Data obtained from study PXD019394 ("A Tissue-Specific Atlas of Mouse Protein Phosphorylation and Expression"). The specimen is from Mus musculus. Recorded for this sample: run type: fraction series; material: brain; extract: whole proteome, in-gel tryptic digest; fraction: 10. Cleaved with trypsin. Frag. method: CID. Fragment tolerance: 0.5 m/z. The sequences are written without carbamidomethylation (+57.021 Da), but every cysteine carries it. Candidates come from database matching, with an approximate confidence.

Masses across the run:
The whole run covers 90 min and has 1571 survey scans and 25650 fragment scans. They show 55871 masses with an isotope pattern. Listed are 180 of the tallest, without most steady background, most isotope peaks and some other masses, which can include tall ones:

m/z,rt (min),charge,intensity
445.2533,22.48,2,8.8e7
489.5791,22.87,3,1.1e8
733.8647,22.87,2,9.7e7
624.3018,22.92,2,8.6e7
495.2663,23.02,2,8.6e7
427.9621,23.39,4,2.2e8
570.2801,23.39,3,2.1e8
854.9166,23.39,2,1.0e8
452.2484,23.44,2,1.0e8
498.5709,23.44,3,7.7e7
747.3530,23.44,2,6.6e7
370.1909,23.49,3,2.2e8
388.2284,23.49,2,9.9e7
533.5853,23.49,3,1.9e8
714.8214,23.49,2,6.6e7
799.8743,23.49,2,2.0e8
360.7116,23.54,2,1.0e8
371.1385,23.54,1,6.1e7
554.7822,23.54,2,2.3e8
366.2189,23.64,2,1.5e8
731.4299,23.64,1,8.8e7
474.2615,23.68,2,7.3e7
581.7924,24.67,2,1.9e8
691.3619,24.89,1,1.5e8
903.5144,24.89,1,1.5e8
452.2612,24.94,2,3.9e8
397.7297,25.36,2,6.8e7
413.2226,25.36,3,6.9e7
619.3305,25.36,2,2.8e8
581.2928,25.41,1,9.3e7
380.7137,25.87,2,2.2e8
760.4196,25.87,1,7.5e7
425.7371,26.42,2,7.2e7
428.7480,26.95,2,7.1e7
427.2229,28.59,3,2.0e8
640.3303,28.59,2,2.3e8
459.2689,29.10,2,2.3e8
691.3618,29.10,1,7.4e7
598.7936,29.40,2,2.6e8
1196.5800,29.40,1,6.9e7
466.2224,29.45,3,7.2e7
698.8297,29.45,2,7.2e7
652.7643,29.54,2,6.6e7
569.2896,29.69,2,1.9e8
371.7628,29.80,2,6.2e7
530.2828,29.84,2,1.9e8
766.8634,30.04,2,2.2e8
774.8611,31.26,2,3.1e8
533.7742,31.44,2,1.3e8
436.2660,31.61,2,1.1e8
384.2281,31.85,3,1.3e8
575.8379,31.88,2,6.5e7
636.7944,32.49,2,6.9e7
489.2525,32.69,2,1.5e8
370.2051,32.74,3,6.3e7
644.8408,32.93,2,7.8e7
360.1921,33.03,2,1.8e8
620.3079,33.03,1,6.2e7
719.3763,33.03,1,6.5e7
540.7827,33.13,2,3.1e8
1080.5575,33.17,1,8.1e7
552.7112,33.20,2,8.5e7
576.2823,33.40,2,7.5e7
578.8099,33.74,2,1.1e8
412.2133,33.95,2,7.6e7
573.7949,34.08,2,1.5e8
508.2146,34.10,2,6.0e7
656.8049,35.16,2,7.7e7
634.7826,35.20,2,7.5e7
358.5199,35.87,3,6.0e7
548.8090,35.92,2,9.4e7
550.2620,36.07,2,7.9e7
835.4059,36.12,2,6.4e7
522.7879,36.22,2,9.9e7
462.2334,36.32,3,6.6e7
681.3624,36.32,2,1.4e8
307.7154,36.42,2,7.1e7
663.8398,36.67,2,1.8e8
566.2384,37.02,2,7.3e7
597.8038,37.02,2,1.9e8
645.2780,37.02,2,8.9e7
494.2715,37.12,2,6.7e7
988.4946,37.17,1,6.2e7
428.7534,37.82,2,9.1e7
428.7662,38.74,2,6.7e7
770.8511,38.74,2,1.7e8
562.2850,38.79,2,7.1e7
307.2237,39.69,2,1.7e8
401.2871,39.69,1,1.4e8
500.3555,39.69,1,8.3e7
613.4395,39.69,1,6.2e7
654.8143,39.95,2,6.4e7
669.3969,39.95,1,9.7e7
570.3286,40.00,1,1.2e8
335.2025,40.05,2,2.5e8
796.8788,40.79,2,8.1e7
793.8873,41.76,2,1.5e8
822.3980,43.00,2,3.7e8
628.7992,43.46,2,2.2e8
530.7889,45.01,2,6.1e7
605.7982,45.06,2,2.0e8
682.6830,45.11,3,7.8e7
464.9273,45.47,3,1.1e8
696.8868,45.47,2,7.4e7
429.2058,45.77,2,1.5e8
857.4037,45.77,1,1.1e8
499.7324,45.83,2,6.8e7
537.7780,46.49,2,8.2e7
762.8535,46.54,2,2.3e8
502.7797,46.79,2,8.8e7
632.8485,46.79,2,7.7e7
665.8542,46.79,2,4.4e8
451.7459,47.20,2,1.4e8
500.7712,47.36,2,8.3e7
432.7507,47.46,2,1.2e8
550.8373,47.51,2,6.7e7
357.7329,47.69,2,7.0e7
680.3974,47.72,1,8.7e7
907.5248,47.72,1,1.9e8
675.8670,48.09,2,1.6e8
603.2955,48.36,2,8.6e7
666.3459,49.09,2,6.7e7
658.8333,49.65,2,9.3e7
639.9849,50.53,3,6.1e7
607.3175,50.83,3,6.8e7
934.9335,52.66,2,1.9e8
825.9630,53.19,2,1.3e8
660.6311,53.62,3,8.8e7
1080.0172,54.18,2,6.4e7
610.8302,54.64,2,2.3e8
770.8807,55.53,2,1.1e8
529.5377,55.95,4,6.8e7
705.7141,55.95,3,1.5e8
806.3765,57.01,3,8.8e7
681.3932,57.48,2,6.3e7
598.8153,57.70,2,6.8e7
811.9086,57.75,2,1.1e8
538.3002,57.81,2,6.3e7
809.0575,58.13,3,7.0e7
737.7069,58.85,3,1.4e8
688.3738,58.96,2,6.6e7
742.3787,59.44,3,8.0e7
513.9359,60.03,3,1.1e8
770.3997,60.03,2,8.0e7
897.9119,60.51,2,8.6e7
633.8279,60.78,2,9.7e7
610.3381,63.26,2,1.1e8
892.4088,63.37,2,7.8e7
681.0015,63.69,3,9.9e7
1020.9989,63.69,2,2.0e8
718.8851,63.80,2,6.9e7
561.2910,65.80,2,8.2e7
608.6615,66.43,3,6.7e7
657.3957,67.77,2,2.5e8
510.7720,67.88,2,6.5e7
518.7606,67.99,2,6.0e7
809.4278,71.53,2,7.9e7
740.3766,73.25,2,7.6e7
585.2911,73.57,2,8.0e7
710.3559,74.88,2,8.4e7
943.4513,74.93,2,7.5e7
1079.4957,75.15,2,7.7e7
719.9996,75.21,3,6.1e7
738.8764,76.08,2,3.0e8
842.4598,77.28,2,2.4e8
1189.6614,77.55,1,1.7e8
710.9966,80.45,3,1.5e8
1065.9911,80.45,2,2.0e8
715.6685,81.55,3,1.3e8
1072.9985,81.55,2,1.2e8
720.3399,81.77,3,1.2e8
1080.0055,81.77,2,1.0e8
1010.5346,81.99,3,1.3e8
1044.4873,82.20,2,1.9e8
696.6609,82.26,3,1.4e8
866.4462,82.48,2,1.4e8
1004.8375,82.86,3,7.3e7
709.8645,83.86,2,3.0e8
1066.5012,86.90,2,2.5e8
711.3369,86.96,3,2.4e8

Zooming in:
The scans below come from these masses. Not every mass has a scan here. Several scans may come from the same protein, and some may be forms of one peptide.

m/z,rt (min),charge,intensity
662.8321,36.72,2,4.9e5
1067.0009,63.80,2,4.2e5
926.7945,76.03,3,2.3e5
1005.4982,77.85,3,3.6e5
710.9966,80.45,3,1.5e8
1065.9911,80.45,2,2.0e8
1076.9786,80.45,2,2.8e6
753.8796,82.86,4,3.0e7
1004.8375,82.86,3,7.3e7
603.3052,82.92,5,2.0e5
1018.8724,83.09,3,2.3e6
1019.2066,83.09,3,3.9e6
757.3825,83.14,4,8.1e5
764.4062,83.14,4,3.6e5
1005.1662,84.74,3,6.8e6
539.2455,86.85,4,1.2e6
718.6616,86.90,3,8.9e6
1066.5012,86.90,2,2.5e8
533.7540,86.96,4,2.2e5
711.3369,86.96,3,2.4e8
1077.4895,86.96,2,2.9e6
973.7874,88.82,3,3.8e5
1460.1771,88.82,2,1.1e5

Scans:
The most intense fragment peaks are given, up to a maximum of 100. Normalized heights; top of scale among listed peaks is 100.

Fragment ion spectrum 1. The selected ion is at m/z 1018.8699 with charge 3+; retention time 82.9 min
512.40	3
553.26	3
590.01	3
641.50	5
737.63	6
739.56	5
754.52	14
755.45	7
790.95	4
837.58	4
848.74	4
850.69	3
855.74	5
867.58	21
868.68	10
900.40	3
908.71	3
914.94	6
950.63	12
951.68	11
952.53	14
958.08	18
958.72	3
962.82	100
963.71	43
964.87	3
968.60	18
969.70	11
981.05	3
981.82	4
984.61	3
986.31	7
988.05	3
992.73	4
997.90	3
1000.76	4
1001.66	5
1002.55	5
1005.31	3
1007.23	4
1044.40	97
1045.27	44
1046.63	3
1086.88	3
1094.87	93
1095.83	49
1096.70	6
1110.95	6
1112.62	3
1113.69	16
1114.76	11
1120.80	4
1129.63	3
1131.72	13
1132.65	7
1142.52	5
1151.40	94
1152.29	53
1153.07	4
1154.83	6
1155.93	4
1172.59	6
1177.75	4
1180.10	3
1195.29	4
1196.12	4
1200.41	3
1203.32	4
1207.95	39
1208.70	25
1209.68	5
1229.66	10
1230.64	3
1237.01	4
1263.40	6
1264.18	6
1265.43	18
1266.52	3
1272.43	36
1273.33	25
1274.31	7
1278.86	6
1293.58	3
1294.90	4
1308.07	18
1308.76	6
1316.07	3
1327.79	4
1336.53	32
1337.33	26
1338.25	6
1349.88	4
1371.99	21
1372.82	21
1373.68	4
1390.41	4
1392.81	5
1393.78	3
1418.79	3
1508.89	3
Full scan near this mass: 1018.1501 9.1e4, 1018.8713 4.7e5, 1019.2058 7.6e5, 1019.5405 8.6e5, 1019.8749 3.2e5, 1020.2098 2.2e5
Call: LAQAGAEILTYPSAFGSVTGPAHWEVLLR (0.99)
Source protein: Deaminated glutathione amidase (Nit1, Q8VDK1)
Peaks accounted for:
962.82 → y18++
1044.40 → y19++
1151.40 → y21++
1094.87 → y20++
1207.95 → y22++
1272.43 → y23++
1336.53 → y25++
1371.99 → y26++
867.58 → b9+
1308.07 → y24++
968.60 → b10+
1113.69 → b11-H2O+
754.52 → b8+
952.53 → y7+
1131.72 → b11+
950.63 → b10-H2O+
1114.76 → b11-H2O+ 13C
969.70 → b10+ 13C
868.68 → b9+ 13C
755.45 → b8+ 13C
1132.65 → b11+ 13C
1177.75 → y10+
512.40 → b6+

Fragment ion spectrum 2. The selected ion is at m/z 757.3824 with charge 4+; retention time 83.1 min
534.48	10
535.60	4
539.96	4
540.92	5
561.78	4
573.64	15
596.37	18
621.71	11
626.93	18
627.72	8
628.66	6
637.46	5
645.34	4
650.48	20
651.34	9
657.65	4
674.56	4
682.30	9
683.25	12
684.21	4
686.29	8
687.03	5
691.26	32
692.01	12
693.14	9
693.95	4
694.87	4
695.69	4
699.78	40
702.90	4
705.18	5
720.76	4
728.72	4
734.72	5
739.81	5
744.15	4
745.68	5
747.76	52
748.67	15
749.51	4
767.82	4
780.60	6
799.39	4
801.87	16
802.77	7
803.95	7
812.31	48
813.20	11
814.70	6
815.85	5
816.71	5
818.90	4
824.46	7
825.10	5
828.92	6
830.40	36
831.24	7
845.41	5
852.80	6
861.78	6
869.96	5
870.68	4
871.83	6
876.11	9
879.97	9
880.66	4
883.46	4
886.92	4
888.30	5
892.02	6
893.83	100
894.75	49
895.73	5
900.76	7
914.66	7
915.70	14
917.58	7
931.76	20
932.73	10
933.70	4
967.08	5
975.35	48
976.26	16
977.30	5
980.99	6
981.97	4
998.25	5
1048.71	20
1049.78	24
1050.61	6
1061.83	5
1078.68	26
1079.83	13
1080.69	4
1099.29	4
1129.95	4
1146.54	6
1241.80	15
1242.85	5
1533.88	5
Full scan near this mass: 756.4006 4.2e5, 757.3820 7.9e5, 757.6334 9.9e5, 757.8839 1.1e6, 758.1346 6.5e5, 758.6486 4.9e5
Call: LGLALNYSVFYYEIQNAPE(+14.02)QACHLAK (0.80); alternatively none of these (0.20)
Source protein: 14-3-3 protein gamma (Ywhag, P61982), if the peptide is right
Peaks accounted for:
893.83 → y15++
747.76 → y13++
975.35 → y16++
812.31 → y14++
699.78 → y17+++ or y6+
691.26 → y12++
1078.68 → b10+
1049.78 → y9-H2O+
931.76 → b9+
650.48 → y16+++
1048.71 → y17++
626.93 → y11++
596.37 → y15+++
1241.80 → b11+
1079.83 → b10+ 13C
621.71 → b11++
534.48 → y9++
932.73 → b9+ 13C
1533.88 → b13+
1242.85 → b11+ 13C
745.68 → b7+

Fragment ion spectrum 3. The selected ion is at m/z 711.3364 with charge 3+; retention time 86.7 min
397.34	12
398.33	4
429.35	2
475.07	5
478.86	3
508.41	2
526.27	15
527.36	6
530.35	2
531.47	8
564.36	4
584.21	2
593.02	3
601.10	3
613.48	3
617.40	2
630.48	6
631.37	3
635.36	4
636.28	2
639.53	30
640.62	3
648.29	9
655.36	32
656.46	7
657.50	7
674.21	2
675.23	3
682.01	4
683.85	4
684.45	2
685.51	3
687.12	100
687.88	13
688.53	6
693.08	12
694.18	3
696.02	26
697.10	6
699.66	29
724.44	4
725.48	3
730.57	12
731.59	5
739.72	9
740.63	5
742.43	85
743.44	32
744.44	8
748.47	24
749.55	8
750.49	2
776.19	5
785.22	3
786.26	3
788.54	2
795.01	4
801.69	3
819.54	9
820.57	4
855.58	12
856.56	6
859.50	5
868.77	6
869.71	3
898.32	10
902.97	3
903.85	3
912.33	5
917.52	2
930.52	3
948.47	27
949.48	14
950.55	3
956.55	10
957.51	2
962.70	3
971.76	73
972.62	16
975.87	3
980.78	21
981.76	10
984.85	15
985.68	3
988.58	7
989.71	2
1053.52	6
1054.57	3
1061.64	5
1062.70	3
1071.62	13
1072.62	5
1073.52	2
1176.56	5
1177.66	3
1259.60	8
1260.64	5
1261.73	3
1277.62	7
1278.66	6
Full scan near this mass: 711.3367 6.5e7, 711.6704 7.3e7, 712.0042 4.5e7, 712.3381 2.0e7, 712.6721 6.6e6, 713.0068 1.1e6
Call: TAFDEAIAELDTLSEESYK (0.99)
Source protein: 14-3-3 protein zeta/delta (Ywhaz, P63101)
Peaks accounted for:
687.12 → b13-H2O++
742.43 → y6+
971.76 → y17-H2O++
655.36 → y5+
743.44 → y6+ 13C
639.53 → b12++
948.47 → b9+
696.02 → b13++
748.47 → b7+
980.78 → y17++
526.27 → y4+
949.48 → b9+ 13C
1071.62 → y9+
730.57 → b14-H2O++ or b7-H2O+
397.34 → y3+
855.58 → y7+
693.08 → y12++
956.55 → y8+
739.72 → b14++
819.54 → b8+
531.47 → b10++
657.50 → y11++
1277.62 → b12+
656.46 → y5+ 13C
1278.66 → b12+ 13C
856.56 → y7+ 13C
1176.56 → b11+
1061.64 → b10+
1072.62 → y9+ 13C
724.44 → y6-H2O+
820.57 → b8+ 13C
398.33 → y3+ 13C
564.36 → b5+
635.36 → b6+
1062.70 → b10+ 13C
1177.66 → b11+ 13C
957.51 → y8+ 13C
617.40 → b6-H2O+

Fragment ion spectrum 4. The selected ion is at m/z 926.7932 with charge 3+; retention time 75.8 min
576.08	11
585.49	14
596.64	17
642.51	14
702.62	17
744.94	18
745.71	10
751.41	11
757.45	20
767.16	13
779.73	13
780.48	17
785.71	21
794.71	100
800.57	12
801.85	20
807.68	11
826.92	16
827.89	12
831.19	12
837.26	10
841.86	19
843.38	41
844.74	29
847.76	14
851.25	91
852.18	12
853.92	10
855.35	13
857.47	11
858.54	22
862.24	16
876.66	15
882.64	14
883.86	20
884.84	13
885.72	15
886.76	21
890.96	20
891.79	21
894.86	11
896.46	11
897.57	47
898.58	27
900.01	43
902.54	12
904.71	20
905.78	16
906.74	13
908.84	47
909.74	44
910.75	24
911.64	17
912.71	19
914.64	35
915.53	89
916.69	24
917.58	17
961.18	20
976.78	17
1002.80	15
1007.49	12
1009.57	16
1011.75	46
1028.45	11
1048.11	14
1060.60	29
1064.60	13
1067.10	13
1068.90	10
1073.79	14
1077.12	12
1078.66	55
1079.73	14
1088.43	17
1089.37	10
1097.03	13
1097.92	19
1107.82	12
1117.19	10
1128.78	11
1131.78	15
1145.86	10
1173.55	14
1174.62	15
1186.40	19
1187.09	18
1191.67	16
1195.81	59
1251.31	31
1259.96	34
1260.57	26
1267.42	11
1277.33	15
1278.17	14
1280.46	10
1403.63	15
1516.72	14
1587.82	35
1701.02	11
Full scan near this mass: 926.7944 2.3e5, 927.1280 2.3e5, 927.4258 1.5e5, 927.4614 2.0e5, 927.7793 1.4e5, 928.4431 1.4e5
Call: SSFVCVILSHGDEGVIYGTN(+0.98)GPVELK (0.85); alternatively none of these (0.15)
Source protein: Caspase-3 (Casp3, P70677)
Peaks accounted for:
794.71 → b15++
851.25 → b16++
915.53 → y9+
1195.81 → b23++
1078.66 → y10+
1011.75 → b19++
1587.82 → b15+
1259.96 → b24++
1251.31 → b24-H2O++
916.69 → y9+ 13C
858.54 → y8+
961.18 → b18++
757.45 → y7+
744.94 → b14++
1191.67 → y11+
585.49 → y5+
642.51 → y6+
1079.73 → y10+ 13C
1701.02 → b16+

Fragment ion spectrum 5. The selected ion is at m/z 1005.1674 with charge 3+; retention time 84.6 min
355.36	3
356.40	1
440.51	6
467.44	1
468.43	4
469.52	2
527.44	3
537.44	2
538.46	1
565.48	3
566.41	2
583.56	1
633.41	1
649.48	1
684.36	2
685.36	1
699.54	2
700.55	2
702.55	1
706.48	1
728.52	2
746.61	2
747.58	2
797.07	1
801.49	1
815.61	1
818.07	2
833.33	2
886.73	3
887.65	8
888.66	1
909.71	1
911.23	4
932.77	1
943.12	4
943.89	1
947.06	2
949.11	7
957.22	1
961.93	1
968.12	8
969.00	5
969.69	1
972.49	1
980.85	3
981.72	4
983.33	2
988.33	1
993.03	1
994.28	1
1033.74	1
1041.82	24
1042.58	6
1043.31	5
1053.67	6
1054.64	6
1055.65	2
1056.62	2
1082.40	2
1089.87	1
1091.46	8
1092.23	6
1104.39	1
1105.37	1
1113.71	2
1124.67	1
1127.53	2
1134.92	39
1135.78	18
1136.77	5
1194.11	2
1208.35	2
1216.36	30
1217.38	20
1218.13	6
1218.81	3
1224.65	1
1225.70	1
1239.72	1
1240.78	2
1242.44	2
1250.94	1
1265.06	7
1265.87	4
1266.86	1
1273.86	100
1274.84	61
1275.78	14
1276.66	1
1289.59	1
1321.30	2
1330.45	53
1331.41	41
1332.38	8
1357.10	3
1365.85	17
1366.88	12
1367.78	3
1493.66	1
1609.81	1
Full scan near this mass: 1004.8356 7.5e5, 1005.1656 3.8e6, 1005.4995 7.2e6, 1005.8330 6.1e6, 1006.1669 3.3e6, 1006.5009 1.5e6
Call: LGLALN(+0.98)YSVFYYEIQNAPEQACHLAK (0.55); alternatively LGLALNYSVFYYEIQN(+0.98)APEQACHLAK (0.35); alternatively none of these (0.10)
The site of the modification is ambiguous.
Source protein: 14-3-3 protein gamma (Ywhag, P61982)
Peaks accounted for (best match):
1273.86 → y21++ or b22++
1330.45 → y22++
1134.92 → y19++
1216.36 → y20++
1041.82 → y17++
1365.85 → y23++
1091.46 → y18++
968.12 → y16++
1053.67 → y9+
886.73 → y15++
355.36 → b4+
527.44 → y9++
833.33 → b8+

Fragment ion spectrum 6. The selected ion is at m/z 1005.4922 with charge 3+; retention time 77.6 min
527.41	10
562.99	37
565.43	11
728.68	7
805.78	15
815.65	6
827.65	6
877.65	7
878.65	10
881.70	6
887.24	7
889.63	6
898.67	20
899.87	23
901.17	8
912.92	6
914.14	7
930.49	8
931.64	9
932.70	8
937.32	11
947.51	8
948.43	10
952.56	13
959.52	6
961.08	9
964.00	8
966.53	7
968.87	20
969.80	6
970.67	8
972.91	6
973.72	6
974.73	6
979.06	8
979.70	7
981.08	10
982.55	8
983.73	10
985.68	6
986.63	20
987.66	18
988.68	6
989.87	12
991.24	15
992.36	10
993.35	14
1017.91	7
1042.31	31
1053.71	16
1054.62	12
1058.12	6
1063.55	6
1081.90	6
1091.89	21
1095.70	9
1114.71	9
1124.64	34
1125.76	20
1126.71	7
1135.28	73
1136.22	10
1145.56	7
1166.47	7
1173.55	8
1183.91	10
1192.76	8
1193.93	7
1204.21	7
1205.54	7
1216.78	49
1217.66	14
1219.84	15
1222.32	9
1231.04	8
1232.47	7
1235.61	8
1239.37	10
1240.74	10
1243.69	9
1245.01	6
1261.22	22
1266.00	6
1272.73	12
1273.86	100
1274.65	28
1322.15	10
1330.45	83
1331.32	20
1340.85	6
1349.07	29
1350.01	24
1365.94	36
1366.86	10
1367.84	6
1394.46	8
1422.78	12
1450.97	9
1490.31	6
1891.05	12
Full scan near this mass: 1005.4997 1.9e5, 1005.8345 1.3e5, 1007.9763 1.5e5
Call: LGLALNYSVFYYEIQ(+0.98)N(+0.98)APEQACHLAK (0.55); alternatively LGLALN(+0.98)YSVFYYEIQN(+0.98)APEQACHLAK (0.15); alternatively LGLALNYSVFYYEIQN(+0.98)APEQ(+0.98)ACHLAK (0.10); alternatively none of these (0.20)
The site of the modification is ambiguous.
Source protein: 14-3-3 protein gamma (Ywhag, P61982), if the peptide is right
Peaks accounted for (best match):
1273.86 → y21++ or b22++
1330.45 → y22++
1135.28 → y19++
1216.78 → y20++
562.99 → y10++
1365.94 → y23++
1124.64 → y10+
1042.31 → y17++
1091.89 → y18++
968.87 → y16++
1125.76 → y10+ 13C
1053.71 → y9+
805.78 → y14++ or y20-H2O+++
1054.62 → y9+ 13C
1422.78 → y24++
1891.05 → b16+
565.43 → b6-NH3+
1239.37 → y11+
527.41 → y9++
931.64 → b9+

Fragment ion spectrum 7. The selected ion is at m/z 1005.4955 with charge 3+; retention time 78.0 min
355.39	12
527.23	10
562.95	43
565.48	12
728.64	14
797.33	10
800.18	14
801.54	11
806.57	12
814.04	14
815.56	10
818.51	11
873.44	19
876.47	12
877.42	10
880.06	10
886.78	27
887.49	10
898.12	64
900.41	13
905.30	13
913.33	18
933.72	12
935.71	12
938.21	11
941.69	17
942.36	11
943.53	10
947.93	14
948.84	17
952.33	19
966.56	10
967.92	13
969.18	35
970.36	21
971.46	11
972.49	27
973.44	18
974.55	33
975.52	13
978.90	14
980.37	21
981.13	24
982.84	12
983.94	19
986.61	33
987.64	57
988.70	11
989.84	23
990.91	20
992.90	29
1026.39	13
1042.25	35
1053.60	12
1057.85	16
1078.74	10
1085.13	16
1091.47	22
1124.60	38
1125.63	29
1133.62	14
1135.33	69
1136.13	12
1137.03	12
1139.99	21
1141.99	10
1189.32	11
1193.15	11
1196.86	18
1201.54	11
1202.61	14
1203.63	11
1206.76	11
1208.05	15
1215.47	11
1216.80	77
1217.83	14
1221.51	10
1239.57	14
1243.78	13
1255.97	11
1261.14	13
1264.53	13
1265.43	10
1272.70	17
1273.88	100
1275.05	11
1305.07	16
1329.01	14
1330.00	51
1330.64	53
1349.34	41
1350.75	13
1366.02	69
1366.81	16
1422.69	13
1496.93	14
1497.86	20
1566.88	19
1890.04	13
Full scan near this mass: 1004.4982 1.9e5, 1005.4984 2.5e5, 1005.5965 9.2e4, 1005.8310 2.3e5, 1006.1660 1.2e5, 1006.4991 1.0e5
Call: LGLALNYSVFYYEIQN(+0.98)APEQACHLAK via the M+1 peak (0.65); alternatively LGLALNYSVFYYEIQ(+0.98)N(+0.98)APEQACHLAK (0.15); alternatively none of these (0.20)
Deamidation and a 13C precursor both add about 1 Da.
Source protein: 14-3-3 protein gamma (Ywhag, P61982)
Peaks accounted for (best match):
1273.88 → y21++ or b22++
1216.80 → y20++
1366.02 → y23++
1135.33 → y19++
1330.00 → y22++
562.95 → y10++
1124.60 → y10+
1042.25 → y17++
1125.63 → y10+ 13C
886.78 → y15++
981.13 → b17++
1091.47 → y18++
1085.13 → b19-H2O++
1239.57 → y11+
1890.04 → b16+
1053.60 → y9+
355.39 → b4+
1221.51 → y11-H2O+
1078.74 → b10+

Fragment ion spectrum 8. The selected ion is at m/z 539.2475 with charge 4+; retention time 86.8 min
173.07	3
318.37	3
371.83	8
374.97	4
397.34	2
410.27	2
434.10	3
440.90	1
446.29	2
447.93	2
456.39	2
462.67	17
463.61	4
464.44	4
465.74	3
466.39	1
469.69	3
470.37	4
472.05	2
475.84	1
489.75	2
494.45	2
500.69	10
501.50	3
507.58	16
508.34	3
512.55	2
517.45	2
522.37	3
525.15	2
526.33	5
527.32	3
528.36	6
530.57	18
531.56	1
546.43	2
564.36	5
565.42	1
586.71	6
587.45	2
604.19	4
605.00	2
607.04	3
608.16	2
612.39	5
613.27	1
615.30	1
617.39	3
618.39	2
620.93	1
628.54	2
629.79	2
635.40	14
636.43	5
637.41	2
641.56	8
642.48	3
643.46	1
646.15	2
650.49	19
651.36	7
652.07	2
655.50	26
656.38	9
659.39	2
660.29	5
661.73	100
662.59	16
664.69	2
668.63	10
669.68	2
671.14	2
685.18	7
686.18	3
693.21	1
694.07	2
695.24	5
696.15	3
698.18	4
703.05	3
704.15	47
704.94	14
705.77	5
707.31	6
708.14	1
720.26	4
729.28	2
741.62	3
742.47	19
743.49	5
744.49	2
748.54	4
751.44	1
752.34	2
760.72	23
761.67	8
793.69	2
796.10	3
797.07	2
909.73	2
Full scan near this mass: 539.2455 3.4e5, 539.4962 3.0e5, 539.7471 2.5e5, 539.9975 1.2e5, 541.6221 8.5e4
Compared with scan 3, this peptide measures about 21.97 Da heavier. Recurring here: scan 3's b5+, b6+, b7+, y3+, y4+, y5+ and y6+. Moved by the same mass, divided by the ion's charge: that scan's b12++ to 650.49, y11++ to 668.63, y12++ to 704.15.
Call: TAFDEAIAELDTLSEESYK, carrying a sodium ion in place of a proton (+21.982 Da) at an undetermined site (0.90)
Source protein: 14-3-3 protein zeta/delta (Ywhaz, P63101)
Peaks accounted for:
704.15 → y12++
655.50 → y5+
760.72 → y13++
650.49 → b12++
742.47 → y6+
635.40 → b6+
668.63 → y11++
656.38 → y5+ 13C
564.36 → b5+
743.49 → y6+ 13C
526.33 → y4+
636.43 → b6+ 13C
748.54 → b7+
173.07 → b2+
397.34 → y3+
565.42 → b5+ 13C

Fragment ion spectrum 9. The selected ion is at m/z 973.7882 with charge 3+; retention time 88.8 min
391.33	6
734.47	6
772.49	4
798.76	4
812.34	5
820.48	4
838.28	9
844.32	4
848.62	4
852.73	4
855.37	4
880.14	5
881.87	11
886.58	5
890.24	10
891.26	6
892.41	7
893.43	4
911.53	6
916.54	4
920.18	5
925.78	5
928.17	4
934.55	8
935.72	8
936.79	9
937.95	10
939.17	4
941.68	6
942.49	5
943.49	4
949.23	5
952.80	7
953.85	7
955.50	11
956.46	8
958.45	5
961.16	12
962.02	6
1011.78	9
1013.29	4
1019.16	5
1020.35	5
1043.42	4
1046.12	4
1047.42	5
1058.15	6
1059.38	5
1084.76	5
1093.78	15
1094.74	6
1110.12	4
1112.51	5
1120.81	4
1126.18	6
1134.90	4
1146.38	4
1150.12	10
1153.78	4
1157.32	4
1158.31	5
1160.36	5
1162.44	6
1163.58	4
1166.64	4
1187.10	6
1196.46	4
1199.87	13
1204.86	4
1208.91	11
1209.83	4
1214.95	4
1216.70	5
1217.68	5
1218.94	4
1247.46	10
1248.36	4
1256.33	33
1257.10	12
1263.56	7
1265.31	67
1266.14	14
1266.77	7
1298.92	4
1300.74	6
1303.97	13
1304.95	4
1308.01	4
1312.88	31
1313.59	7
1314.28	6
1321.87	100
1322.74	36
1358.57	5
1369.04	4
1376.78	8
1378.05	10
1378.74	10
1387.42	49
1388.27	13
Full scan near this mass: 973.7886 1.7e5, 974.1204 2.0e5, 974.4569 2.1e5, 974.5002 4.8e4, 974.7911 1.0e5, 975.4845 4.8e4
Call: TAFDDAIAELDTLNEDSYKDSTLIMQ (0.99)
Source protein: 14-3-3 protein gamma (Ywhag, P61982)
Peaks accounted for:
1321.87 → b24++
1265.31 → b23++
1387.42 → b25++
1256.33 → b23-H2O++
1312.88 → b24-H2O++
1093.78 → y19++
1208.91 → b22++
1378.05 → b25-H2O++
1150.12 → y20++
936.79 → y16++
1376.78 → b13+
934.55 → b9+
1263.56 → b12+
734.47 → b7+
1162.44 → b11+
391.33 → y3+
1047.42 → b10+
1163.58 → b11+ 13C

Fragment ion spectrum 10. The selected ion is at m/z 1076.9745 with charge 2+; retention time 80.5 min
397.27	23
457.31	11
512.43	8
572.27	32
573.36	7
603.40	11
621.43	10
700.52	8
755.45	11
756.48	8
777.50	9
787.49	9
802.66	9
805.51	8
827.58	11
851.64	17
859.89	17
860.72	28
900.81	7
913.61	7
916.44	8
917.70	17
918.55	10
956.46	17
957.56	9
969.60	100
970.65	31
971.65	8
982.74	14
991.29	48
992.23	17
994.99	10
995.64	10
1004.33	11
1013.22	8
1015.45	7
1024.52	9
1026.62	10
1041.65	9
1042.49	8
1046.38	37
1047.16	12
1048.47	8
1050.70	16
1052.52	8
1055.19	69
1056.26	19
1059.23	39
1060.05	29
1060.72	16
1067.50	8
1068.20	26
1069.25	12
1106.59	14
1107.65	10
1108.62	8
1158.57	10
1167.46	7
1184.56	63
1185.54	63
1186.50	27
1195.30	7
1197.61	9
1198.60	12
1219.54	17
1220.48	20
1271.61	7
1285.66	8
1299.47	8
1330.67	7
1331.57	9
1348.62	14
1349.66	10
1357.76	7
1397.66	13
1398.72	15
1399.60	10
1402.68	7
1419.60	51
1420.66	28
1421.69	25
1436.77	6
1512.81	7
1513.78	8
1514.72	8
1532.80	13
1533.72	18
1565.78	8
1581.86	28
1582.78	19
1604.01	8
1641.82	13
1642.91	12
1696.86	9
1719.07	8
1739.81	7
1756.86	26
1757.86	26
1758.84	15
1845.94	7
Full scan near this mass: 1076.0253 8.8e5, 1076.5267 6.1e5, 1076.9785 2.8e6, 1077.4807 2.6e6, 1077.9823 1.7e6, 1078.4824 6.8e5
Call: no peptide assigned

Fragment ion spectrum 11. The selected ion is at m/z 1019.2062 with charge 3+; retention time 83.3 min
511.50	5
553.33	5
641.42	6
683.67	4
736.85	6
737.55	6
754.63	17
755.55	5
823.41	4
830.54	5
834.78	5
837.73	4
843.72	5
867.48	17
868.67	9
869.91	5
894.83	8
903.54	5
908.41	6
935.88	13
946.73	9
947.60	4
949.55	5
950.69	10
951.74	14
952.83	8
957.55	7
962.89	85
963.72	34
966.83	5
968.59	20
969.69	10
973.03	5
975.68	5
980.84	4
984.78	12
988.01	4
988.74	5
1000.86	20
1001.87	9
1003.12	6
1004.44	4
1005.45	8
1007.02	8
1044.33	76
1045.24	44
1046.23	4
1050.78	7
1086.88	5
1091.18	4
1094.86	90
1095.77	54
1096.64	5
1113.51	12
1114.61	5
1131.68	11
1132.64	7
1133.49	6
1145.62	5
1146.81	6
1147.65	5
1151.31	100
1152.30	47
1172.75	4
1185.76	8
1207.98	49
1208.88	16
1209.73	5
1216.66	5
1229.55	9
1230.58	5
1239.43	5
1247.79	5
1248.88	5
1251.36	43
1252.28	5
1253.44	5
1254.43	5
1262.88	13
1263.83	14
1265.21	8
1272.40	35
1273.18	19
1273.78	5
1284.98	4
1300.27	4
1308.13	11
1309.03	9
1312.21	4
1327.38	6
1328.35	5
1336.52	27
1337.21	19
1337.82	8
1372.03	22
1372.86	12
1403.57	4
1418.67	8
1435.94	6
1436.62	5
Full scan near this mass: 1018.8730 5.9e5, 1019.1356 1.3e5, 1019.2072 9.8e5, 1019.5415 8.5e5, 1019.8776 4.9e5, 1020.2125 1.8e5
Call: LAQAGAEILTYPSAFGSVTGPAHWEVLLR via the M+1 peak (0.75); alternatively none of these (0.25)
Source protein: Deaminated glutathione amidase (Nit1, Q8VDK1), if the peptide is right
Peaks accounted for:
1151.31 → y21++
1094.86 → y20++
962.89 → y18++
1044.33 → y19++
1207.98 → y22++
1272.40 → y23++
1336.52 → y25++
1372.03 → y26++
968.59 → b10+
867.48 → b9+
754.63 → b8+
1113.51 → b11-H2O+
1308.13 → y24++
1131.68 → b11+
969.69 → b10+ 13C
950.69 → b10-H2O+
868.67 → b9+ 13C
1132.64 → b11+ 13C
1435.94 → y27++
641.42 → b7+
755.55 → b8+ 13C

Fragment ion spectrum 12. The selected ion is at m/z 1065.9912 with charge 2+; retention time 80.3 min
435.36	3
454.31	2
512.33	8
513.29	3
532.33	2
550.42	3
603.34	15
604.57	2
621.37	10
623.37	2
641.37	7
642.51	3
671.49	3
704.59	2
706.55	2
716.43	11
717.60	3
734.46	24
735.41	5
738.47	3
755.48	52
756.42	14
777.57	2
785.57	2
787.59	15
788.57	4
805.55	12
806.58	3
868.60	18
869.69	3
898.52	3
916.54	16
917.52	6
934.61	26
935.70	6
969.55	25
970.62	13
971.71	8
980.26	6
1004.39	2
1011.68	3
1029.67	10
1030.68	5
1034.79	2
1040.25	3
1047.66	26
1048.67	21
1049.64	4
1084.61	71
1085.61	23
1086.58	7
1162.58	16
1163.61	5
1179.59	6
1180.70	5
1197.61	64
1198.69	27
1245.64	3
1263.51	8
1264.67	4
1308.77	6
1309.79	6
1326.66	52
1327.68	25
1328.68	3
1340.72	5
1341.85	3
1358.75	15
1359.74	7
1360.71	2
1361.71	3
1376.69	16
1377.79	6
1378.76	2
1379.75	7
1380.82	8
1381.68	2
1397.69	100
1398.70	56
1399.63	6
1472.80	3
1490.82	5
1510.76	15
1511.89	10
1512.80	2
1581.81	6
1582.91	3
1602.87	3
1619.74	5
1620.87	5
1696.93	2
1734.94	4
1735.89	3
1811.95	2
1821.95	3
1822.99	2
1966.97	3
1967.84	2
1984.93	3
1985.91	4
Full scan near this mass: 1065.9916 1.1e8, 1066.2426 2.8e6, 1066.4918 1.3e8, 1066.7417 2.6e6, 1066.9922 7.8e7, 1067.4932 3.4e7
Against scan 9, this peptide measures about 788.37 Da lighter. The peaks in common include scan 9's b7+, b9+, b10+, b11+, b12+ and b13+.
Call: TAFDDAIAELDTLNEDSYK (0.99)
Source protein: 14-3-3 protein gamma (Ywhag, P61982)
Peaks accounted for:
1397.69 → y12+
1084.61 → y9+
1197.61 → y10+
1398.70 → y12+ 13C
1326.66 → y11+
755.48 → y6+
1198.69 → y10+ 13C
1047.66 → b10+
934.61 → b9+
1327.68 → y11+ 13C
969.55 → y8+
734.46 → b7+
1085.61 → y9+ 13C
1048.67 → b10+ 13C
868.60 → y7+
1162.58 → b11+
916.54 → b9-H2O+
1376.69 → b13+
1510.76 → y13+
787.59 → b8-H2O+
1358.75 → b13-H2O+
603.34 → b6-H2O+
756.42 → y6+ 13C
970.62 → y8+ 13C
805.55 → b8+
716.43 → b7-H2O+
621.37 → b6+
1511.89 → y13+ 13C
1029.67 → b10-H2O+
1263.51 → b12+
512.33 → y4+
1380.82 → y12-NH3+
1379.75 → y12-H2O+
641.37 → y5+
1359.74 → b13-H2O+ 13C
1308.77 → y11-H2O+
935.70 → b9+ 13C
1581.81 → y14+
917.52 → b9-H2O+ 13C
1377.79 → b13+ 13C
1179.59 → y10-H2O+
1030.68 → b10-H2O+ 13C
1163.61 → b11+ 13C
1620.87 → b15+ 13C
735.41 → b7+ 13C
1490.82 → b14+
1619.74 → b15+
1734.94 → b16+
788.57 → b8-H2O+ 13C
1985.91 → b18+ 13C
1264.67 → b12+ 13C
1582.91 → y14+ 13C
869.69 → y7+ 13C
738.47 → y6-NH3+
1984.93 → b18+
1245.64 → b12-H2O+
1472.80 → b14-H2O+
1821.95 → b17+
1966.97 → b18-H2O+
1602.87 → b15-NH3+
642.51 → y5+ 13C
1735.89 → b16+ 13C
550.42 → b5+
513.29 → y4+ 13C
435.36 → b4+
717.60 → b7-H2O+ 13C
806.58 → b8+ 13C
777.57 → a8+
1381.68 → y12-NH3+ 13C
623.37 → y5-H2O+
1822.99 → b17+ 13C
1696.93 → y15+
1811.95 → y16+
706.55 → a7+
532.33 → b5-H2O+

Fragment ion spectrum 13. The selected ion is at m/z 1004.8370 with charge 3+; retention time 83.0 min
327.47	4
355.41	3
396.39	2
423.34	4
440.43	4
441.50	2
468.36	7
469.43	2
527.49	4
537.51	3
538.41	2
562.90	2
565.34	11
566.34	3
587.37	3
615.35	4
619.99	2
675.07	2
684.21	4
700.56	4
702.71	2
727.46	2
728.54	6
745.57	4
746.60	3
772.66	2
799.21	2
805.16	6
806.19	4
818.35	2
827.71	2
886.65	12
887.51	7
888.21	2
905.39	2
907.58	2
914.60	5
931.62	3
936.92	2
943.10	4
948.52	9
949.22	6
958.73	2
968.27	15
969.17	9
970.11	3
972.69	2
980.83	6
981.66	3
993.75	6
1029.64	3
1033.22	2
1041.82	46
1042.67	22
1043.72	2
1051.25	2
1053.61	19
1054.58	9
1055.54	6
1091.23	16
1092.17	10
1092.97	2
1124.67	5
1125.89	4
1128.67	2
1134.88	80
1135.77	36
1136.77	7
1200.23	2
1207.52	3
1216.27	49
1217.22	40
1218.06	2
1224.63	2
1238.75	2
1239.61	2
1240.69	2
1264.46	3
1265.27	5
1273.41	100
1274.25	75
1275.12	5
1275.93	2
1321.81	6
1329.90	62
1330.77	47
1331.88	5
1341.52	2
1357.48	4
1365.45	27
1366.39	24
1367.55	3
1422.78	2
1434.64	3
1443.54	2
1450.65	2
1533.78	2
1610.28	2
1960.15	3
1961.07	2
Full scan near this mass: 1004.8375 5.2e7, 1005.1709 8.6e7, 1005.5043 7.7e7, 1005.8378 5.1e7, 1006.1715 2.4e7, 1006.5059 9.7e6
Call: LGLALNYSVFYYEIQNAPEQACHLAK (0.99)
Source protein: 14-3-3 protein gamma (Ywhag, P61982)
Peaks accounted for:
1273.41 → y21++ or b22++
1134.88 → y19++
1329.90 → y22++
1216.27 → y20++
1041.82 → y17++
1365.45 → y23++
1053.61 → y9+
1091.23 → y18++
968.27 → y16++
886.65 → y15++
565.34 → b6-NH3+
948.52 → y24+++
1054.58 → y9+ 13C
980.83 → b17++
1124.67 → y10+
914.60 → b9-NH3+
745.57 → b7+
527.49 → y9++
566.34 → b6-NH3+ 13C
355.41 → b4+
931.62 → b9+
1960.15 → b17+
1224.63 → b11-NH3+
888.21 → b15++
727.46 → b7-H2O+
1961.07 → b17+ 13C
1533.78 → b13+

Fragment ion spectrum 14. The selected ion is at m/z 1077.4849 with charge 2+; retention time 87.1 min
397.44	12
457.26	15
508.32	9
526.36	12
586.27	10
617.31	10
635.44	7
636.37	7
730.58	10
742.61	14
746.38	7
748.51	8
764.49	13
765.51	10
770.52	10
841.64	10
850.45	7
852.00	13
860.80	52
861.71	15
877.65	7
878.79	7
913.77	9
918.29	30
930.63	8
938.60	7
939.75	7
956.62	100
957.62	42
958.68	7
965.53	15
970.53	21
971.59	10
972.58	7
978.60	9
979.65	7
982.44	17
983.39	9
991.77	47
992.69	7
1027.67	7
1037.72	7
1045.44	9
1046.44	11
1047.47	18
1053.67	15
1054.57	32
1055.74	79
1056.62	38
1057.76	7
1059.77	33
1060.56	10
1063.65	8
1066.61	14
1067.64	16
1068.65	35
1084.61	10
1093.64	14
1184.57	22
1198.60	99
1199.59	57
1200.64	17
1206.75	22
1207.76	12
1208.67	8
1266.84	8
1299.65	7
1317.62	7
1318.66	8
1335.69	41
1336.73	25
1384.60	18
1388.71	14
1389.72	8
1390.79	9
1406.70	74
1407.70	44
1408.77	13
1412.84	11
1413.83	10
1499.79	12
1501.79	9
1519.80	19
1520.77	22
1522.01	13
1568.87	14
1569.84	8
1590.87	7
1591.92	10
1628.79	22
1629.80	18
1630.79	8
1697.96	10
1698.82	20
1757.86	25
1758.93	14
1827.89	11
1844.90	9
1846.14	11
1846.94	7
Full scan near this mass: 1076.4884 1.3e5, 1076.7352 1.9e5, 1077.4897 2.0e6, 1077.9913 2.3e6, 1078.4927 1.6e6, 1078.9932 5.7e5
Against scan 3, the neutral mass is about 21.97 Da heavier. The peaks in common include scan 3's y4+ and y8+. Moved by the same mass: that scan's b5+ to 586.27, b7+ to 770.52, b9+ to 970.53, b11+ to 1198.60, b12+ to 1299.65.
Call: TAFDEAIAELDTLSEESYK plus a sodium ion in place of a proton (+21.982 Da), site not determined (0.90)
Source protein: 14-3-3 protein zeta/delta (Ywhaz, P63101)
Peaks accounted for:
956.62 → y8+
1198.60 → b11+
1199.59 → b11+ 13C
991.77 → y17++
957.62 → y8+ 13C
1068.65 → precursor-H2O++
1054.57 → y9-NH3+
918.29 → y16++
1757.86 → b16+
1628.79 → b15+
1184.57 → y10+
970.53 → b9+
1629.80 → b15+ 13C
1384.60 → y12+
457.26 → b4+
1568.87 → y14+
1758.93 → b16+ 13C
526.36 → y4+
1499.79 → b14+
1412.84 → b13+
586.27 → b5+
1413.83 → b13+ 13C
770.52 → b7+
971.59 → b9+ 13C
1697.96 → y15+
508.32 → y4-H2O+
1844.90 → b17+
1569.84 → y14+ 13C
938.60 → y8-H2O+
1299.65 → b12+

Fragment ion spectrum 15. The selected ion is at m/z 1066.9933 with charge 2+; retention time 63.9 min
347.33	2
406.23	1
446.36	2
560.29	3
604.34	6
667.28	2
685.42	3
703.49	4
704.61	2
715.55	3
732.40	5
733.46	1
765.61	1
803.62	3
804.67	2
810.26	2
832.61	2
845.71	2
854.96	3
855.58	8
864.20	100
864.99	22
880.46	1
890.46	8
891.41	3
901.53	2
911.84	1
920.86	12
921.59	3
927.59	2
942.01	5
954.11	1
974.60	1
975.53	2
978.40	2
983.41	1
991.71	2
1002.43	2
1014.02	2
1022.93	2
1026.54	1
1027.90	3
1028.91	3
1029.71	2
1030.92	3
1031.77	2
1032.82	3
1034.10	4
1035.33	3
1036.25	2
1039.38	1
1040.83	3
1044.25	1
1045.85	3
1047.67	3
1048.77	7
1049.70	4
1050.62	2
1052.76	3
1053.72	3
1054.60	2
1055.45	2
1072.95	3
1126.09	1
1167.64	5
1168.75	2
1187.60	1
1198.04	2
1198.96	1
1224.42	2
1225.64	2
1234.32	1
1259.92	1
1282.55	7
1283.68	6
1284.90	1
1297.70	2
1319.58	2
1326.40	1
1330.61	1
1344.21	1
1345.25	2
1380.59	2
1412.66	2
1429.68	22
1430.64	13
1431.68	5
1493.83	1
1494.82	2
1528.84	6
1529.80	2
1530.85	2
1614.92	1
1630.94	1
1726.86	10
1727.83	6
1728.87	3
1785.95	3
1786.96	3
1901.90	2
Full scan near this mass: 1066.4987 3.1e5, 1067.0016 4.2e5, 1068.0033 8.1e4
Call: EYIPTVFDN(+0.98)YSAQSAVDGR (0.75); alternatively none of these (0.25)
Source protein: Rho-related GTP-binding protein RhoG (Rhog, P84096), if the peptide is right
Peaks accounted for:
864.20 → y16++
1430.64 → y13+
920.86 → y17++
890.46 → y9+
1431.68 → y13+ 13C
732.40 → y7+
703.49 → b6+
685.42 → b6-H2O+
891.41 → y9+ 13C
803.62 → y8+
1225.64 → b10-H2O+
1901.90 → b17+
704.61 → b6+ 13C
804.67 → y8+ 13C
733.46 → y7+ 13C

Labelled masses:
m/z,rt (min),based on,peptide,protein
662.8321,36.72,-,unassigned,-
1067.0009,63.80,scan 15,EYIPTVFDN(+0.98)YSAQSAVDGR (uncertain),"Rhog, if the peptide is right"
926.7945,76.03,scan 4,SSFVCVILSHGDEGVIYGTN(+0.98)GPVELK,Casp3
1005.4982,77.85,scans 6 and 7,LGLALNYSVFYYEIQN(+0.98)APEQACHLAK via the M+1 peak (uncertain),Ywhag
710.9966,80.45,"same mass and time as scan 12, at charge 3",TAFDDAIAELDTLNEDSYK,Ywhag
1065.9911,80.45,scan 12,TAFDDAIAELDTLNEDSYK,Ywhag
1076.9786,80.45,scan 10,unassigned,-
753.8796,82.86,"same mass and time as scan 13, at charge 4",LGLALNYSVFYYEIQNAPEQACHLAK,Ywhag
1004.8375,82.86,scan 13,LGLALNYSVFYYEIQNAPEQACHLAK,Ywhag
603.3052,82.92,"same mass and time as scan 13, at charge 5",LGLALNYSVFYYEIQNAPEQACHLAK,Ywhag
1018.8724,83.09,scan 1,LAQAGAEILTYPSAFGSVTGPAHWEVLLR,Nit1
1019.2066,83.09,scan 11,LAQAGAEILTYPSAFGSVTGPAHWEVLLR via the M+1 peak (uncertain),"Nit1, if the peptide is right"
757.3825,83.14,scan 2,LGLALNYSVFYYEIQNAPE(+14.02)QACHLAK (uncertain),"Ywhag, if the peptide is right"
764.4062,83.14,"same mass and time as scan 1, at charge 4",LAQAGAEILTYPSAFGSVTGPAHWEVLLR,Nit1
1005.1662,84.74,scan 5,LGLALN(+0.98)YSVFYYEIQNAPEQACHLAK (site uncertain),Ywhag
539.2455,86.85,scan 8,"TAFDEAIAELDTLSEESYK plus a sodium ion in place of a proton (+21.982 Da), site not determined",Ywhaz
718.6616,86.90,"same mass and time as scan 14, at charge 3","TAFDEAIAELDTLSEESYK plus a sodium ion in place of a proton (+21.982 Da), site not determined",Ywhaz
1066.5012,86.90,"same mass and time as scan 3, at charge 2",TAFDEAIAELDTLSEESYK,Ywhaz
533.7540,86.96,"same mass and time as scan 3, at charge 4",TAFDEAIAELDTLSEESYK,Ywhaz
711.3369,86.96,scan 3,TAFDEAIAELDTLSEESYK,Ywhaz
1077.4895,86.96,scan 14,"TAFDEAIAELDTLSEESYK, carrying a sodium ion in place of a proton (+21.982 Da) at an undetermined site",Ywhaz
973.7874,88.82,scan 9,TAFDDAIAELDTLNEDSYKDSTLIMQ,Ywhag
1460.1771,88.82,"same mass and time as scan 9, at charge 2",TAFDDAIAELDTLNEDSYKDSTLIMQ,Ywhag

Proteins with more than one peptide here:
- Scans 5, 7, 9, 12 and 13: 3 peptides of 14-3-3 protein gamma (Ywhag, P61982). These scans cover residues 173-224 of its 247 residues. Scans 2 and 6 may belong here too.